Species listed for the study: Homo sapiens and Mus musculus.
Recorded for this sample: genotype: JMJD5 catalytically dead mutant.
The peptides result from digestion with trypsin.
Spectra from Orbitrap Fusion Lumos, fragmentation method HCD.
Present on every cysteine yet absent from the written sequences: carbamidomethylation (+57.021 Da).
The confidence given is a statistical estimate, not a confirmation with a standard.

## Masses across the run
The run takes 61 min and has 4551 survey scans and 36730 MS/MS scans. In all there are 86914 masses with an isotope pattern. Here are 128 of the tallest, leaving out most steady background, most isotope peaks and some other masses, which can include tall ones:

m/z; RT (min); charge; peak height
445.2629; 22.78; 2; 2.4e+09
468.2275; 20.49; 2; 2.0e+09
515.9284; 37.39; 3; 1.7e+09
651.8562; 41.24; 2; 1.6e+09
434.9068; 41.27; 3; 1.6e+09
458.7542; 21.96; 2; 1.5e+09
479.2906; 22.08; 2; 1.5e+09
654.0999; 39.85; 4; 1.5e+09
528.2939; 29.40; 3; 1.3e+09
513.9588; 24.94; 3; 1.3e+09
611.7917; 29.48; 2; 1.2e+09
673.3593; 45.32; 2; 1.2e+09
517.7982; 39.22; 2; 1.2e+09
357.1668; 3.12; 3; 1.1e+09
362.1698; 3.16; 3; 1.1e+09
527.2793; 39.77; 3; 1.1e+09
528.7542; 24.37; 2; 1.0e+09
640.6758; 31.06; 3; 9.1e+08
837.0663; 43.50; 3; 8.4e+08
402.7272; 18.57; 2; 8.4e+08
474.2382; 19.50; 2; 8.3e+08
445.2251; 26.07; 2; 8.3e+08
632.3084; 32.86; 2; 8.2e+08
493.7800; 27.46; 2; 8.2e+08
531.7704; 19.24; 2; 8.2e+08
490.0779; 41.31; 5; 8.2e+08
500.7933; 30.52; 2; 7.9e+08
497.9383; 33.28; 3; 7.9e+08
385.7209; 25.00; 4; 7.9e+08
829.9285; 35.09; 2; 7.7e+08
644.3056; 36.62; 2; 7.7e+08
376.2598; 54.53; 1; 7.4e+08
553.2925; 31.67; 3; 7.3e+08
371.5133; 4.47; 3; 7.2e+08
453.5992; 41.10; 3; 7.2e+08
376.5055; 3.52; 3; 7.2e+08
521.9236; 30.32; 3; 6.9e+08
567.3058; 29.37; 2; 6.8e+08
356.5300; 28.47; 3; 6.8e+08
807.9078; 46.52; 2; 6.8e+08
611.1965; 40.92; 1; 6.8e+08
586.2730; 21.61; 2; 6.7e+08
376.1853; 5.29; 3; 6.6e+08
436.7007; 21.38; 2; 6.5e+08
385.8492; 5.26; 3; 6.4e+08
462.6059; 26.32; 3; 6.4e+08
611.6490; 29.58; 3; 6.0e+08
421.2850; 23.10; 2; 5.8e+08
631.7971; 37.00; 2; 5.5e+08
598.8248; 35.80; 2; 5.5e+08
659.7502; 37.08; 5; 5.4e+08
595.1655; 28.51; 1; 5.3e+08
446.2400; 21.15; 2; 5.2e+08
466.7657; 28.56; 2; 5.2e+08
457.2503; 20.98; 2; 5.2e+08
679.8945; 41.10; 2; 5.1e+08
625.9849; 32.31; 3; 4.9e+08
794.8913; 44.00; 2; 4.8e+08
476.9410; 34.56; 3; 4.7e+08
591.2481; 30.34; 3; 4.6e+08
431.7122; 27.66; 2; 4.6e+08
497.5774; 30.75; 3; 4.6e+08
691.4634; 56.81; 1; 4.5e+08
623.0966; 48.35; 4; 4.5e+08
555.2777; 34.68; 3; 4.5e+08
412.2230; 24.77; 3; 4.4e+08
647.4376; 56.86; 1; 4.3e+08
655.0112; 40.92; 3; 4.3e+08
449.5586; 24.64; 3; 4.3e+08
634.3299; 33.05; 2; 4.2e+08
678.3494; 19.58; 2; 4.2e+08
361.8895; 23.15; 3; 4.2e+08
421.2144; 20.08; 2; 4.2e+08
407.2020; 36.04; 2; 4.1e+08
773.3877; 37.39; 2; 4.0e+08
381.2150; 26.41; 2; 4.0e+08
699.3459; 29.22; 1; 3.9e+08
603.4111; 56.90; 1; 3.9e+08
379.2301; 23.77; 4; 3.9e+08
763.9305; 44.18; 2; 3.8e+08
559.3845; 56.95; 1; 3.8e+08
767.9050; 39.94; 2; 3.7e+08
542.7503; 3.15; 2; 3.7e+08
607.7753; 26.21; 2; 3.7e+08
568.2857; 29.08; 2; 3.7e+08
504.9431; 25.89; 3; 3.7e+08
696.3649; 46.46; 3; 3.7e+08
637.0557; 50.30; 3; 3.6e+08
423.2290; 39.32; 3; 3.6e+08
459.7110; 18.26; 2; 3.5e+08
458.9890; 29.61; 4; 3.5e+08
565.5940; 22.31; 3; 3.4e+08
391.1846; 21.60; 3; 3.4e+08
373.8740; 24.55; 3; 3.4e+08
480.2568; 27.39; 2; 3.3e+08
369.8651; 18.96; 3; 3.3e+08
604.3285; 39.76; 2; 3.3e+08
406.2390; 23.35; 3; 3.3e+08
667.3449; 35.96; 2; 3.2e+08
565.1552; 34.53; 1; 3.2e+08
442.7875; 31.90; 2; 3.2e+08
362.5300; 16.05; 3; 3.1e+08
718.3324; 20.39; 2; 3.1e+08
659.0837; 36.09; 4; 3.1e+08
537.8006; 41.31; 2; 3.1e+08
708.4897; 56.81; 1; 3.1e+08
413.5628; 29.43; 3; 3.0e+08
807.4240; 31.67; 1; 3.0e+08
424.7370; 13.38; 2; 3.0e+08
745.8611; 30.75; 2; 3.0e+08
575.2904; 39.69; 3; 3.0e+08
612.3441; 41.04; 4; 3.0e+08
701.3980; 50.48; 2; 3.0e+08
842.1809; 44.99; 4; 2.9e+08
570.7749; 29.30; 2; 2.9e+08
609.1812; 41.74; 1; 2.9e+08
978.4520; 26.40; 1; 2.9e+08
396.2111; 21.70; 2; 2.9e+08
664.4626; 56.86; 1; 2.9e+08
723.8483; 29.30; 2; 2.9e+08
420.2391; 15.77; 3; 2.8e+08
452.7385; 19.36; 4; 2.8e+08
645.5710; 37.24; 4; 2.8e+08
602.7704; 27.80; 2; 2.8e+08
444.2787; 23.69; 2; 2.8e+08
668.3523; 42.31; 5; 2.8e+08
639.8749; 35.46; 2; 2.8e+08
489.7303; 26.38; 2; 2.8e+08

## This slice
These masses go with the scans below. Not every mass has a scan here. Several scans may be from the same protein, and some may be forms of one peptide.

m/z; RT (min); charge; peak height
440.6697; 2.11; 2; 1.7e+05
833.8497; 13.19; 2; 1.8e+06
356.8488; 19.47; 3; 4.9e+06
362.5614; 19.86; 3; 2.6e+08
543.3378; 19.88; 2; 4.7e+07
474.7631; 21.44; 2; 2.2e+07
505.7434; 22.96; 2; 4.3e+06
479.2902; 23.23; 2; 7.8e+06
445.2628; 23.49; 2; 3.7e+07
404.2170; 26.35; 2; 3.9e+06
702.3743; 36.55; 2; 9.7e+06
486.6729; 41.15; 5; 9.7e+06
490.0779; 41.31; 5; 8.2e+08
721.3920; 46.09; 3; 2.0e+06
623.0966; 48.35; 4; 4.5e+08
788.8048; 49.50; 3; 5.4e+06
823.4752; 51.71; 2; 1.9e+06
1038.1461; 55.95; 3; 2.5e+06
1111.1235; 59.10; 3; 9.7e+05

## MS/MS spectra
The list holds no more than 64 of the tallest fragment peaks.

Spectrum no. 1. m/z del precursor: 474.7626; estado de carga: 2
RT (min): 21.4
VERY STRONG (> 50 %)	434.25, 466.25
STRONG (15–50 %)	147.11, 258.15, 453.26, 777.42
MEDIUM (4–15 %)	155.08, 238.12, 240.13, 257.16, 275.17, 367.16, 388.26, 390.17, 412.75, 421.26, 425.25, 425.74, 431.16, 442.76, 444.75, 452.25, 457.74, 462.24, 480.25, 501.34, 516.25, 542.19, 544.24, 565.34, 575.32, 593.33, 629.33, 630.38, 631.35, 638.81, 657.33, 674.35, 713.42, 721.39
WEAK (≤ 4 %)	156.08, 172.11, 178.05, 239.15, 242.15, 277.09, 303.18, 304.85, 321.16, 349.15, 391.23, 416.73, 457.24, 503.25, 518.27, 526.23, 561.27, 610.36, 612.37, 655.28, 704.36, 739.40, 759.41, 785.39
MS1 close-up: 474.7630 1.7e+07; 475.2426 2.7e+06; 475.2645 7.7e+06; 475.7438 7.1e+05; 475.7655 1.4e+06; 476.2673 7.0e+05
Putative peptide: (carb)-KM(ox)ELLQK (90%)
From: Pre-mRNA-splicing factor ISY1 homolog (ISY1, Q9ULR0)
Peak assignments:
147.11	y1
172.11	b1
242.15	int. LQ
257.16	y2-H2O
258.15	y2-NH3
275.17	y2
277.09	int. M(ox)E
388.26	y3
390.17	int. M(ox)EL
431.16	b3-NH3
442.76	parent-CH4SO++
466.25	parent-NH3++
501.34	y4
503.25	int. M(ox)ELL
544.24	b4-NH3
561.27	b4
610.36	b5-CH4SO
612.37	y5-H2O
630.38	y5
657.33	b5-NH3
674.35	b5
713.42	y6-CH4SO
759.41	y6-H2O
777.42	y6
785.39	b6-NH3

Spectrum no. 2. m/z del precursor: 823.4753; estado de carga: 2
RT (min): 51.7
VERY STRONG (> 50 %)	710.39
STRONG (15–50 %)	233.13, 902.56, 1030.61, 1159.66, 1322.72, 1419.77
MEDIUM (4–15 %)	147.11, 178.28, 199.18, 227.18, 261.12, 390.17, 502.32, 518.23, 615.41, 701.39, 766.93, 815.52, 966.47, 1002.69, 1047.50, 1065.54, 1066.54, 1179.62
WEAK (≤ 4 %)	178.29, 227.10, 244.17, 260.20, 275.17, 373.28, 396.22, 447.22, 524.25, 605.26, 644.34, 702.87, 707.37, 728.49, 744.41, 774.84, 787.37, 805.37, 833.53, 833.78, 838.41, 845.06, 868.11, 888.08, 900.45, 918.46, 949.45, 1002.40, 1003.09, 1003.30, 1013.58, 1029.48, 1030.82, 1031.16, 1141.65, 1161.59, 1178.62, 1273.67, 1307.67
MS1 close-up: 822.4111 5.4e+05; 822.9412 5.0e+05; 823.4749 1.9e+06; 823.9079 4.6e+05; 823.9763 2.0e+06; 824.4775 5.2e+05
Putative peptide: LLPYEQSSLLELIK (99%)
From: WASH complex subunit 4 (WASHC4, Q2M389)
Peak assignments:
147.11	y1
199.18	a2
227.18	b2
233.13	int. PY-CO
260.20	y2
261.12	int. PY
373.28	y3
390.17	int. PYE
502.32	y4
518.23	int. PYEQ
605.26	int. PYEQS
615.41	y5
701.39	y12-H2O++
710.39	y12++
728.49	y6
766.93	y13++
815.52	y7
900.45	b8-H2O
902.56	y8
918.46	b8
1013.58	y9-NH3
1030.61	y9
1141.65	y10-H2O
1159.66	y10
1273.67	b11
1322.72	y11
1419.77	y12
Probably co-isolated: LAGPQLVQMFIGDGAK (2+), giving y3 275.17, y5 447.22, y7 707.37, y8 838.41, y9 966.47, y10 1065.54, y11 1178.62

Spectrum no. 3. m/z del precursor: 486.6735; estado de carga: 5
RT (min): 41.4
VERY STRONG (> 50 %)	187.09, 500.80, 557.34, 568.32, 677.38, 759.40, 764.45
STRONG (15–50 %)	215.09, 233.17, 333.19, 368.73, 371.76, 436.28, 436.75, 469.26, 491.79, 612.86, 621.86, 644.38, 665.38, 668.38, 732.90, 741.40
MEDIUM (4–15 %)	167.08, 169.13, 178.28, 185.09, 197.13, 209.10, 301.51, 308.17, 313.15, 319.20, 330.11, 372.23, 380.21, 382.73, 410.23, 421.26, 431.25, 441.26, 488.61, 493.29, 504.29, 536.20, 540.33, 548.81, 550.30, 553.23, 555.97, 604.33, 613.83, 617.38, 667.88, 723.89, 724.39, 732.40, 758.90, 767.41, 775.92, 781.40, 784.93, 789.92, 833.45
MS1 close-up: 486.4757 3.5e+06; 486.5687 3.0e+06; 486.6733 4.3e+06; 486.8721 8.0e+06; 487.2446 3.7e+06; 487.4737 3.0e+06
Putative peptide: FIAHVPVPSQQ(-nh3)EIEEALVRRK (70%)
From: Pre-mRNA-splicing factor ISY1 homolog (ISY1, Q9ULR0), if the peptide is right
Peak assignments:
167.08	int. PS-H2O
169.13	int. VP-CO
185.09	int. PS
197.13	int. VP
209.10	int. AH
233.17	a2
308.17	int. AHV
313.15	int. PSQ
333.19	b6++
371.76	y6++
382.73	b7++
421.26	int. IAHV
431.25	b8++
436.28	y7++
441.26	a4
469.26	b4
491.79	y8-H2O++
500.80	y8++
540.33	a5
553.23	int. PSQQ(-nh3)E
555.97	y14+++
557.34	y9++
568.32	b5
612.86	y10-H2O++
621.86	y10++
665.38	b6
668.38	y11-H2O++
677.38	y11++
732.40	y12-H2O++
732.90	y12-NH3++
741.40	y12++
764.45	b7
775.92	y13-H2O++
784.93	y13++
833.45	y14++

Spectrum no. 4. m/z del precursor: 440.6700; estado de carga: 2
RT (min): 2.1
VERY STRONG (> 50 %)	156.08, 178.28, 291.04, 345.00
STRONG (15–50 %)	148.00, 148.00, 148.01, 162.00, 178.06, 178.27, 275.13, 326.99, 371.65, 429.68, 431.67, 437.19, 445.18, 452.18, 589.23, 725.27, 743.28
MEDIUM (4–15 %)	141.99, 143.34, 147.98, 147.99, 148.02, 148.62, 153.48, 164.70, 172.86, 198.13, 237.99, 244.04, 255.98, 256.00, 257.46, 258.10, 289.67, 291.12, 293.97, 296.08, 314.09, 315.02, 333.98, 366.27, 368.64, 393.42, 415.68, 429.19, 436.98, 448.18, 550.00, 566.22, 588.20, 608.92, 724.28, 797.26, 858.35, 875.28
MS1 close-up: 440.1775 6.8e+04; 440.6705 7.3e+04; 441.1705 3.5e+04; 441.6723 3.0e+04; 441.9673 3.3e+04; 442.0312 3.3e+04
Putative peptide: none found

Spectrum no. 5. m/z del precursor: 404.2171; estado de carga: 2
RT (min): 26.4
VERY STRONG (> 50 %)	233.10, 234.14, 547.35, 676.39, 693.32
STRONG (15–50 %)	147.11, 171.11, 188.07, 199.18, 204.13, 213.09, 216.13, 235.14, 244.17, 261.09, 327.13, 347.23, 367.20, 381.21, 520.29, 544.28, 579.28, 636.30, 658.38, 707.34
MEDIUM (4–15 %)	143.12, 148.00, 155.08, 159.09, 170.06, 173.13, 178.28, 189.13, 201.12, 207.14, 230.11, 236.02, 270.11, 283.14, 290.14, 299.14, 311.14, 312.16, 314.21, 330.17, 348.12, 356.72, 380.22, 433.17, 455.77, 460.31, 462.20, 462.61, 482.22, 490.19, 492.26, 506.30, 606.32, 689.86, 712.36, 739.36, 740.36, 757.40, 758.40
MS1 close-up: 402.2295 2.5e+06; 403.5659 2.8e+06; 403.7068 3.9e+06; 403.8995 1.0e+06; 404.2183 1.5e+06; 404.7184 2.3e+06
Putative peptide: MESILSK (99%)
From: WASH complex subunit 4 (WASHC4, Q2M389) (or a close relative)
Peak assignments:
147.11	y1
216.13	y2-H2O
233.10	a2
234.14	y2
261.09	b2
312.16	int. ESI-H2O
314.21	int. SIL
330.17	int. ESI
347.23	y3
348.12	b3
460.31	y4
547.35	y5
658.38	y6-H2O
676.39	y6

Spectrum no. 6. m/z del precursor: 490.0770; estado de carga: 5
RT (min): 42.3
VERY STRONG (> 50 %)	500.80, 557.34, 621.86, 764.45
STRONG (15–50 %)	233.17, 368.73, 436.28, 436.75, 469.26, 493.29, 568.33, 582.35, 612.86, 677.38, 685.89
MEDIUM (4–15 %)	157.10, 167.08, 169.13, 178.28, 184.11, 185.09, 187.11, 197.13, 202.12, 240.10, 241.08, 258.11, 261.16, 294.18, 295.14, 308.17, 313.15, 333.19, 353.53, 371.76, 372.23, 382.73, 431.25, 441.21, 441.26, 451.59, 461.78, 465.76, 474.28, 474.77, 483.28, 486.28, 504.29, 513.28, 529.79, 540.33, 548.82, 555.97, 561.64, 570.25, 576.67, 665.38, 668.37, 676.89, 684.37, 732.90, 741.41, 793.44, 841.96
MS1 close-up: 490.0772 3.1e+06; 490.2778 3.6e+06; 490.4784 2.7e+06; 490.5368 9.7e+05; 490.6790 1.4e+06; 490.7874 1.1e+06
Putative peptide: FIAHVPVPSQQEIEEALVRRK (99%)
From: Pre-mRNA-splicing factor ISY1 homolog (ISY1, Q9ULR0)
Peak assignments:
157.10	int. PS-CO
167.08	int. PS-H2O
169.13	int. VP-CO
185.09	int. PS
197.13	int. VP
233.17	a2
240.10	int. QE-H2O
258.11	int. QE
261.16	b2
294.18	int. PVP
295.14	int. PSQ-H2O
308.17	int. AHV
313.15	int. PSQ
333.19	b6++
371.76	y6++
382.73	b7++
431.25	b8++
436.28	y7++
441.21	int. PSQQ
441.26	a4
465.76	b9-H2O++
469.26	b4
474.77	b9++
500.80	y8++
529.79	b10-H2O++
540.33	a5
557.34	y9++
561.64	y14+++
568.33	b5
570.25	int. PSQQE
612.86	y10-H2O++
621.86	y10++
665.38	b6
676.89	y11-H2O++
677.38	y11-NH3++
685.89	y11++
741.41	y12-NH3++
764.45	b7
793.44	y13++
841.96	y14++

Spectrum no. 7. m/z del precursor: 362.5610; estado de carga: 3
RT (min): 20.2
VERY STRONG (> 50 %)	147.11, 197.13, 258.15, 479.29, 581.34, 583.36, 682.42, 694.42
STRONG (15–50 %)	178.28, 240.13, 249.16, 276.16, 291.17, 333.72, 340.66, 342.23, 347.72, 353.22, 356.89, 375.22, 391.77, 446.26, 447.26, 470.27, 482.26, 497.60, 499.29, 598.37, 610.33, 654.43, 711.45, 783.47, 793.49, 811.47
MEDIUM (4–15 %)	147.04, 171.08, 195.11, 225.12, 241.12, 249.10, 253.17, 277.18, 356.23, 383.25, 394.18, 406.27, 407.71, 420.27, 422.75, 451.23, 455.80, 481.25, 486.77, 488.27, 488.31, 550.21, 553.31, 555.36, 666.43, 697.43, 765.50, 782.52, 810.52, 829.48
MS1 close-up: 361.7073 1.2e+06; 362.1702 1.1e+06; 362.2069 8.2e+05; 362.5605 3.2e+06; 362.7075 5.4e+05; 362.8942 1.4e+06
Putative peptide: KLRAELVEK (99%)
From: Pre-mRNA-splicing factor ISY1 homolog (ISY1, Q9ULR0)
Peak assignments:
147.11	y1
258.15	y2-H2O
276.16	y2
291.17	b5-NH3++
347.72	b6-NH3++
356.23	b6++
356.89	parent-NH3+++
375.22	y3
422.75	y7++
470.27	int. LRAE
479.29	y8++
488.31	y4
581.34	b5-NH3
598.37	b5
694.42	b6-NH3
711.45	b6
782.52	a7
793.49	b7-NH3
810.52	b7

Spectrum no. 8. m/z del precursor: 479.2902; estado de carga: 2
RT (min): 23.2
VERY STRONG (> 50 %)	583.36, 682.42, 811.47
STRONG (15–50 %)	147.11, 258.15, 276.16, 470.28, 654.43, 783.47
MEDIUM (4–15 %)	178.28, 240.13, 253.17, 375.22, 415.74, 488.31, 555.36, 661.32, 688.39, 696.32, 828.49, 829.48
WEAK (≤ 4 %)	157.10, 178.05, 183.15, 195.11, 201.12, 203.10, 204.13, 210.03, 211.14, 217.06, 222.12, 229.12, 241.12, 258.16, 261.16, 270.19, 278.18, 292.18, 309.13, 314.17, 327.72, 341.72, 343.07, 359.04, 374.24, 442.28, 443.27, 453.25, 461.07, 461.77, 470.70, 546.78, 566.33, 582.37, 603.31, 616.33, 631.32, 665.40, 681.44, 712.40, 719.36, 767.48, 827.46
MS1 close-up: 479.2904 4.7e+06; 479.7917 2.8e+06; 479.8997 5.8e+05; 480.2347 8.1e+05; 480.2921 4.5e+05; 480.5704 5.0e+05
Relative to scan 7, the neutral mass is about 128.10 Da lighter. Recurring here: scan 7's y1, y2, y3 and y4. Moved by the same mass, divided by the ion's charge: scan 7's b5 to 470.28 (b4 here), b6 to 583.36 (b5 here), b6++ to 292.18 (b5++ here), b7 to 682.42 (b6 here).
Putative peptide: LRAELVEK (99%)
From: Pre-mRNA-splicing factor ISY1 homolog (ISY1, Q9ULR0)
Peak assignments:
147.11	y1
201.12	int. VE-CO
229.12	int. VE
253.17	b2-NH3
258.15	y2-H2O
270.19	b2
276.16	y2
292.18	b5++
314.17	int. AEL
341.72	b6++
375.22	y3
442.28	a4
453.25	b4-NH3
470.28	b4
488.31	y4
555.36	a5
566.33	b5-NH3
583.36	b5
654.43	a6
665.40	b6-NH3
682.42	b6
688.39	y6
783.47	a7
811.47	b7
827.46	y7-NH3

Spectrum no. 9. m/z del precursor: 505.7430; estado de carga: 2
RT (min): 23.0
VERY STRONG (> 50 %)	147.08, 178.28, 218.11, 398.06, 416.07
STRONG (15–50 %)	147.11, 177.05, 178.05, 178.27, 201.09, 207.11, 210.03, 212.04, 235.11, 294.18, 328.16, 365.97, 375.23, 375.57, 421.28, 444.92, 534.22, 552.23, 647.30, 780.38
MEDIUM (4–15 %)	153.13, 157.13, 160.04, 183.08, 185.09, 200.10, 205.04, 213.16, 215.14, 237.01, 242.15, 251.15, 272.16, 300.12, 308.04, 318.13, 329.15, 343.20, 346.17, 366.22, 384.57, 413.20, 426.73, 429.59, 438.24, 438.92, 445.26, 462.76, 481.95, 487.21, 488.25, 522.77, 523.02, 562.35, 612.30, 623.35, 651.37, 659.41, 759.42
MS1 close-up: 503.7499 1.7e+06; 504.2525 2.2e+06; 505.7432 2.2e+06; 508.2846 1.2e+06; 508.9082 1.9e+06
Putative peptide: YASETLQAQ (99%)
From: Pre-mRNA-splicing factor ISY1 homolog (ISY1, Q9ULR0)
Peak assignments:
147.08	y1
200.10	y2-H2O
201.09	y2-NH3
207.11	a2
218.11	y2
235.11	b2
300.12	int. SET-H2O
318.13	int. SET
328.16	y3-H2O
329.15	y3-NH3
343.20	int. TLQ
346.17	y3
534.22	b5-H2O
552.23	b5
647.30	b6-H2O

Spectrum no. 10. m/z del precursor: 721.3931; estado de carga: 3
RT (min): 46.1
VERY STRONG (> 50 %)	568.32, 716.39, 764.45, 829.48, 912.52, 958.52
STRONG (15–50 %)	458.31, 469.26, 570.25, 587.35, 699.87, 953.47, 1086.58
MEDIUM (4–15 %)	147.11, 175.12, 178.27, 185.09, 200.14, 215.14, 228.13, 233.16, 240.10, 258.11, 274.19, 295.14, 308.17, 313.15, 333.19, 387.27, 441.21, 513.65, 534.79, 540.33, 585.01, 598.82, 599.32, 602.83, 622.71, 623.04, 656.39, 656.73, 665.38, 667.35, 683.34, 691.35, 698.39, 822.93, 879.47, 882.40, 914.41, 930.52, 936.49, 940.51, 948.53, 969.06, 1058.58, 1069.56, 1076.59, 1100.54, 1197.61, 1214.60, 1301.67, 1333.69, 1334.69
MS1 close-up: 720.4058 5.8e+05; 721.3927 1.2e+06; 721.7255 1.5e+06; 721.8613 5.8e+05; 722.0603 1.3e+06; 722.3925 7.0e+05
Against scan 6, this peptide measures about 284.19 Da lighter. Shared peaks include scan 6's b4, b5, b6, b6++ and b7. Moved by the same mass, divided by the ion's charge: that scan's y14++ to 699.87 (y12++ here).
Putative peptide: FIAHVPVPSQQEIEEALVR (99%)
From: Pre-mRNA-splicing factor ISY1 homolog (ISY1, Q9ULR0)
Peak assignments:
175.12	y1
185.09	int. PS
233.16	a2
240.10	int. QE-H2O
258.11	int. QE
274.19	y2
295.14	int. PSQ-H2O
308.17	int. AHV
313.15	int. PSQ
333.19	b6++
387.27	y3
441.21	int. PSQQ
458.31	y4
469.26	b4
534.79	y9-H2O++
540.33	a5
568.32	b5
570.25	int. PSQQE
587.35	y5
598.82	y10-H2O++
599.32	y10-H2O++ 13C
602.83	b11++
665.38	b6
667.35	b12++
683.34	int. PSQQEI
691.35	y12-NH3++
698.39	y6-H2O
699.87	y12++
716.39	y6
764.45	b7
829.48	y7
930.52	b9-H2O
940.51	y8-H2O
948.53	b9
958.52	y8
1058.58	b10-H2O
1069.56	y9-NH3
1076.59	b10
1086.58	y9
1197.61	y10-NH3
1301.67	y11
1333.69	b12
1334.69	b12 13C

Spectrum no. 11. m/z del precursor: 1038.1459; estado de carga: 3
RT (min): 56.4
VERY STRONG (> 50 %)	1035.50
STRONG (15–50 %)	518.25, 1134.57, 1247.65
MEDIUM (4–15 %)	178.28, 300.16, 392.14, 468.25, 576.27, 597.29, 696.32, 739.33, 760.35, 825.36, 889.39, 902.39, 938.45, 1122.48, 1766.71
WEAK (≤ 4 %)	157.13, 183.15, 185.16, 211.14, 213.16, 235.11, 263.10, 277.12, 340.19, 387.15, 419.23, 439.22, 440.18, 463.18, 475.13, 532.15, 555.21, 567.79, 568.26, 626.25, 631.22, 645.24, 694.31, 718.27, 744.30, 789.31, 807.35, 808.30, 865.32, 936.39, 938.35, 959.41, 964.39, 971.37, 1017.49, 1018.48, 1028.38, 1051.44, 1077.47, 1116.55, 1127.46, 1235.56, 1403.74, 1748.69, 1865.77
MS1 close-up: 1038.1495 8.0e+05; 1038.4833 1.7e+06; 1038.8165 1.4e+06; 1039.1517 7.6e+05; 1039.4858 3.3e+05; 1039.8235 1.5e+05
Putative peptide: AIDFEYYGYLDEDDGVIVPLEQEYEK (99%)
From: Pre-mRNA-splicing factor ISY1 homolog (ISY1, Q9ULR0)
Peak assignments:
157.13	a2
183.15	int. PL-CO
185.16	int. VI-CO
211.14	int. PL
213.16	int. VI
235.11	int. DF-CO
263.10	int. DF
277.12	int. FE
300.16	b3
340.19	int. PLE
387.15	int. EQE
392.14	int. DFE
439.22	y3
440.18	int. FEY
468.25	int. PLEQ
475.13	int. DEDD
518.25	y8++
555.21	int. DFEY
567.79	y9++
568.26	y4
576.27	b5
597.29	int. PLEQE
696.32	y5
739.33	b6
760.35	int. PLEQEY
807.35	y6-H2O
825.36	y6
902.39	b7
938.45	y7
959.41	b8
1017.49	y8-H2O
1018.48	y8-NH3
1035.50	y8
1116.55	y9-H2O
1122.48	b9
1134.57	y9
1235.56	b10
1247.65	y10
1403.74	y12
1748.69	b15-H2O
1766.71	b15
1865.77	b16

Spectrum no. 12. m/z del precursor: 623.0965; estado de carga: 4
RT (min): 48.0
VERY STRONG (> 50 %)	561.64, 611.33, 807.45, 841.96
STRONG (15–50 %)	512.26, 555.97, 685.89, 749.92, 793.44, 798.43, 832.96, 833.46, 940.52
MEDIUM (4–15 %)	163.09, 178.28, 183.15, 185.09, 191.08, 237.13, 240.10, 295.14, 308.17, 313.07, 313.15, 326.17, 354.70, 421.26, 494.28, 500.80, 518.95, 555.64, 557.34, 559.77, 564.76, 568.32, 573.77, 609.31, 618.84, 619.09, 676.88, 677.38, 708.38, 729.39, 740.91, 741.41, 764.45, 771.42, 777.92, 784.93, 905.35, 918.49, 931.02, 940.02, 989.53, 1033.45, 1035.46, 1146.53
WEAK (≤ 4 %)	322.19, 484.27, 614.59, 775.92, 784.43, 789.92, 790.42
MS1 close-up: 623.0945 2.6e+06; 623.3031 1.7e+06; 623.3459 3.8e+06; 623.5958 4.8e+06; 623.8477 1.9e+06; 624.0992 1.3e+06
Compared with scan 6, the neutral mass is about 43.01 Da heavier. Recurring here: that scan's y8++, y9++, y11++, y13++, y14++ and y14+++. Moved by the same mass, divided by the ion's charge: that scan's b4 to 512.26, b5 to 611.33, b6 to 708.38, b6++ to 354.70, b7 to 807.45.
Putative peptide: (carb)-FIAHVPVPSQQEIEEALVRRK (75%)
From: Pre-mRNA-splicing factor ISY1 homolog (ISY1, Q9ULR0), if the peptide is right
Peak assignments:
163.09	a1
185.09	int. PS
191.08	b1
237.13	int. HV
295.14	int. PSQ-H2O
308.17	int. AHV
313.15	int. PSQ
322.19	int. IAH
354.70	b6++
421.26	int. IAHV
484.27	a4
500.80	y8++
512.26	b4
557.34	y9++
561.64	y14+++
611.33	b5
618.84	parent-NH3++++
619.09	parent-NH3++++ 13C
676.88	y11-H2O++
677.38	y11-NH3++
685.89	y11++
708.38	b6
740.91	y12-H2O++
741.41	y12-NH3++
749.92	y12++
784.43	y13-H2O++
784.93	y13-NH3++
793.44	y13++
807.45	b7
832.96	y14-H2O++
833.46	y14-NH3++
841.96	y14++
931.02	y16-H2O++
940.02	y16++
940.52	y16++ 13C

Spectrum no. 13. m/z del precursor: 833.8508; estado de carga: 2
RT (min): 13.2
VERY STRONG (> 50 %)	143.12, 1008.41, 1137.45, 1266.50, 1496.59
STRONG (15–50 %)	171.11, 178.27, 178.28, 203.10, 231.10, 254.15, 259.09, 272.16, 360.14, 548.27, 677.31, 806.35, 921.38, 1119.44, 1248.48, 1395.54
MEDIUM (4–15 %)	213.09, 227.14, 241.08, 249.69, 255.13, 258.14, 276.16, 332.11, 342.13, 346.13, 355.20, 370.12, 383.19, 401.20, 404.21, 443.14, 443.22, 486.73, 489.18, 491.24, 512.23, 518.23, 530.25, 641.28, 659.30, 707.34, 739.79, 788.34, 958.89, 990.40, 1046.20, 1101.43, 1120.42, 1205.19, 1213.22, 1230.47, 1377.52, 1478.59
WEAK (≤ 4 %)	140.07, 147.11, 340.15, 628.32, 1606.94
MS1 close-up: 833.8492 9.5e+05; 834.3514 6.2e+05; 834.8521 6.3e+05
Putative peptide: AVTEEESDEEGSQEK (99%)
From: Pre-mRNA-splicing factor ISY1 homolog (ISY1, Q9ULR0)
Peak assignments:
143.12	a2
147.11	y1
171.11	b2
203.10	int. TE-CO
213.09	int. TE-H2O
231.10	int. TE
241.08	int. EE-H2O
254.15	b3-H2O
258.14	y2-H2O
259.09	int. EE
272.16	b3
276.16	y2
332.11	int. ESD
342.13	int. TEE-H2O
346.13	int. EES
360.14	int. TEE
383.19	b4-H2O
401.20	b4
404.21	y3
489.18	int. TEEE
491.24	y4
512.23	b5-H2O
530.25	b5
548.27	y5
641.28	b6-H2O
677.31	y6
739.79	y13-H2O++
788.34	y7-H2O
806.35	y7
921.38	y8
990.40	b9
1008.41	y9
1101.43	b10-H2O
1119.44	b10
1137.45	y10
1248.48	y11-H2O
1266.50	y11
1377.52	y12-H2O
1395.54	y12
1478.59	y13-H2O
1496.59	y13

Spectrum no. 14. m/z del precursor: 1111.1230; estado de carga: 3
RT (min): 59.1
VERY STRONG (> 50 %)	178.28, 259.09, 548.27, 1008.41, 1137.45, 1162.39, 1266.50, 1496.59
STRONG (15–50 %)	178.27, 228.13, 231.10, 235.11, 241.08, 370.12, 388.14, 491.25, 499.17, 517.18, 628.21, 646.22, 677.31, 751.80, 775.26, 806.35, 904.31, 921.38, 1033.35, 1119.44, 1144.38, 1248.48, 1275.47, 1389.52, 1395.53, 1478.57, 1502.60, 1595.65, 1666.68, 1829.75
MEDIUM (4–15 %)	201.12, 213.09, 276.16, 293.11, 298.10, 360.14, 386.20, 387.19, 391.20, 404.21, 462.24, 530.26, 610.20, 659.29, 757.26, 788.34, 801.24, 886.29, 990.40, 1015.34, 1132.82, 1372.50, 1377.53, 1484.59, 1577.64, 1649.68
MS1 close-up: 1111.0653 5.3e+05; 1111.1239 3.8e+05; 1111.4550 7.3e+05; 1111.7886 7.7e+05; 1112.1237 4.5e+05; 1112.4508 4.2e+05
Against scan 13, this peptide measures about 1664.66 Da heavier. Recurring here: scan 13's y6, y7, y8, y9, y10, y11, y12 and y13.
Putative peptide: EEEEEEEEEINIYAVTEEESDEEGSQEK (99%)
From: Pre-mRNA-splicing factor ISY1 homolog (ISY1, Q9ULR0)
Peak assignments:
201.12	int. VT
228.13	int. IN
231.10	a2
235.11	int. YA
241.08	b2-H2O
259.09	b2
276.16	y2
360.14	a3
370.12	b3-H2O
386.20	y3-H2O
387.19	y3-NH3
388.14	b3
391.20	int. NIY
404.21	y3
462.24	int. NIYA
491.25	y4
499.17	b4-H2O
517.18	b4
530.26	y5-H2O
548.27	y5
628.21	b5-H2O
646.22	b5
659.29	y6-H2O
677.31	y6
757.26	b6-H2O
775.26	b6
788.34	y7-H2O
806.35	y7
886.29	b7-H2O
904.31	b7
921.38	y8
990.40	y9-H2O
1008.41	y9
1015.34	b8-H2O
1033.35	b8
1119.44	y10-H2O
1137.45	y10
1144.38	b9-H2O
1162.39	b9
1248.48	y11-H2O
1266.50	y11
1275.47	b10
1372.50	b11-NH3
1377.53	y12-H2O
1389.52	b11
1395.53	y12
1478.57	y13-H2O
1484.59	b12-H2O
1496.59	y13
1502.60	b12
1577.64	y14-H2O
1595.65	y14
1649.68	y15-NH3
1666.68	y15
1829.75	y16

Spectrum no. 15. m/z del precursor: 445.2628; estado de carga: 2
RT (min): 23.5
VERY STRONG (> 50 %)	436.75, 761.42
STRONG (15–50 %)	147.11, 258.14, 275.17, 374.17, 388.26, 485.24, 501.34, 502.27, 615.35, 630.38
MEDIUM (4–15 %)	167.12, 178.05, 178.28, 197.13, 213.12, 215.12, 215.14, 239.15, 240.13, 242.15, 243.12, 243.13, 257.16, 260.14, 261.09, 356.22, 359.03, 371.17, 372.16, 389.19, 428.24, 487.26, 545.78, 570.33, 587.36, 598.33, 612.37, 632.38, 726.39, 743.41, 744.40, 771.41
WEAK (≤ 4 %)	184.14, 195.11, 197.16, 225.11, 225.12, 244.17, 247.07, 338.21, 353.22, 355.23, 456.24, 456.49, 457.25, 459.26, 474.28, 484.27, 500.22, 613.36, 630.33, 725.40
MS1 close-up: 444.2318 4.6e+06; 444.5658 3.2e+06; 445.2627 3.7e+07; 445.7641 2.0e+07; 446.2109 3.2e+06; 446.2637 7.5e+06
Relative to scan 1, the neutral mass is about 59.00 Da lighter. Shared peaks include scan 1's y1, y2, y3, y4 and y5. Shifted by that mass: that scan's b4 to 502.27, b5 to 615.35.
Putative peptide: KMELLQK (99%)
From: Pre-mRNA-splicing factor ISY1 homolog (ISY1, Q9ULR0)
Peak assignments:
147.11	y1
215.14	int. EL-CO
225.12	int. EL-H2O
242.15	int. LQ
243.12	b2-NH3
243.13	int. EL
257.16	y2-H2O
258.14	y2-NH3
260.14	b2
261.09	int. ME
275.17	y2
338.21	int. ELL-H2O
355.23	int. LLQ
356.22	int. ELL
371.17	b3-H2O
372.16	b3-NH3
374.17	int. MEL
388.26	y3
389.19	b3
436.75	parent-NH3++
474.28	a4
484.27	int. ELLQ
485.24	b4-NH3
487.26	int. MELL
501.34	y4
502.27	b4
587.36	a5
598.33	b5-NH3
612.37	y5-H2O
613.36	y5-NH3
615.35	b5
630.38	y5
725.40	b6-H2O
726.39	b6-NH3
743.41	b6
744.40	y6-NH3
761.42	y6

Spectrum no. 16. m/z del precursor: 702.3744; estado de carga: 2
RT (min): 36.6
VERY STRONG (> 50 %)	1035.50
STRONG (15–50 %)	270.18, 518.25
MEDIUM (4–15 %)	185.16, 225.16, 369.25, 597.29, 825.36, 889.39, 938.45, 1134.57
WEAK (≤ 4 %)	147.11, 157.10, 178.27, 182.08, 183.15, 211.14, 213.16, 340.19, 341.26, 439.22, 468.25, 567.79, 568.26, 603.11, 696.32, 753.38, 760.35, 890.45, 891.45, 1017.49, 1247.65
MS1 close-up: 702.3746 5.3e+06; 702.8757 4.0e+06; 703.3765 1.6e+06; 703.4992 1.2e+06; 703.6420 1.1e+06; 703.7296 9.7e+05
Relative to scan 11, this peptide measures about 1708.68 Da lighter. The peaks in common include scan 11's y5, y6, y7, y8, y8++, y9, y9++ and y10. Moved by the same mass: scan 11's b16 to 157.10 (b2 here).
Putative peptide: GVIVPLEQEYEK (99%)
From: Pre-mRNA-splicing factor ISY1 homolog (ISY1, Q9ULR0)
Peak assignments:
147.11	y1
157.10	b2
183.15	int. PL-CO
185.16	int. VI-CO
211.14	int. PL
213.16	int. VI
270.18	b3
340.19	int. PLE
341.26	a4
369.25	b4
439.22	y3
468.25	int. PLEQ
518.25	y8++
567.79	y9++
568.26	y4
597.29	int. PLEQE
696.32	y5
760.35	int. PLEQEY
825.36	y6
938.45	y7
1017.49	y8-H2O
1035.50	y8
1134.57	y9
1247.65	y10

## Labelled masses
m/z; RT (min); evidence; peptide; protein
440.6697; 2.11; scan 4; unknown; -
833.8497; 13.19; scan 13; AVTEEESDEEGSQEK; ISY1
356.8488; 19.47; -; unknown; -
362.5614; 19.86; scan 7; KLRAELVEK; ISY1
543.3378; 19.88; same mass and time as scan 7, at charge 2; KLRAELVEK; ISY1
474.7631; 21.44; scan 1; (carb)-KM(ox)ELLQK; ISY1
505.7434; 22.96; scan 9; YASETLQAQ; ISY1
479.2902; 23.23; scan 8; LRAELVEK; ISY1
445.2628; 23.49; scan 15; KMELLQK; ISY1
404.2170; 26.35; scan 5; MESILSK; WASHC4 (or a close relative)
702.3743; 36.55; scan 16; GVIVPLEQEYEK; ISY1
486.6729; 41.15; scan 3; FIAHVPVPSQQ(-nh3)EIEEALVRRK (uncertain); ISY1, if the peptide is right
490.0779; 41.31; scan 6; FIAHVPVPSQQEIEEALVRRK; ISY1
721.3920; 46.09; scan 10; FIAHVPVPSQQEIEEALVR; ISY1
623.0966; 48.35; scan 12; (carb)-FIAHVPVPSQQEIEEALVRRK (uncertain); ISY1, if the peptide is right
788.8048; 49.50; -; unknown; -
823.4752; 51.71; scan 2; LLPYEQSSLLELIK; WASHC4
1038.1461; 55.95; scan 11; AIDFEYYGYLDEDDGVIVPLEQEYEK; ISY1
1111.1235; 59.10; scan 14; EEEEEEEEEINIYAVTEEESDEEGSQEK; ISY1

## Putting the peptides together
- Scans 1, 6, 7, 8, 9, 10, 11, 13, 14, 15 and 16: 10 peptides of Pre-mRNA-splicing factor ISY1 homolog (ISY1, Q9ULR0). These scans cover residues 154-188, 203-230 and 239-275 of its 285 residues. Scans 3 and 12 may belong here too.
- Scans 2 and 5: 2 peptides of WASH complex subunit 4 (WASHC4, Q2M389). These scans cover residues 68-81 and 416-422 of its 1173 residues. 1 of the peptides could also come from a close relative.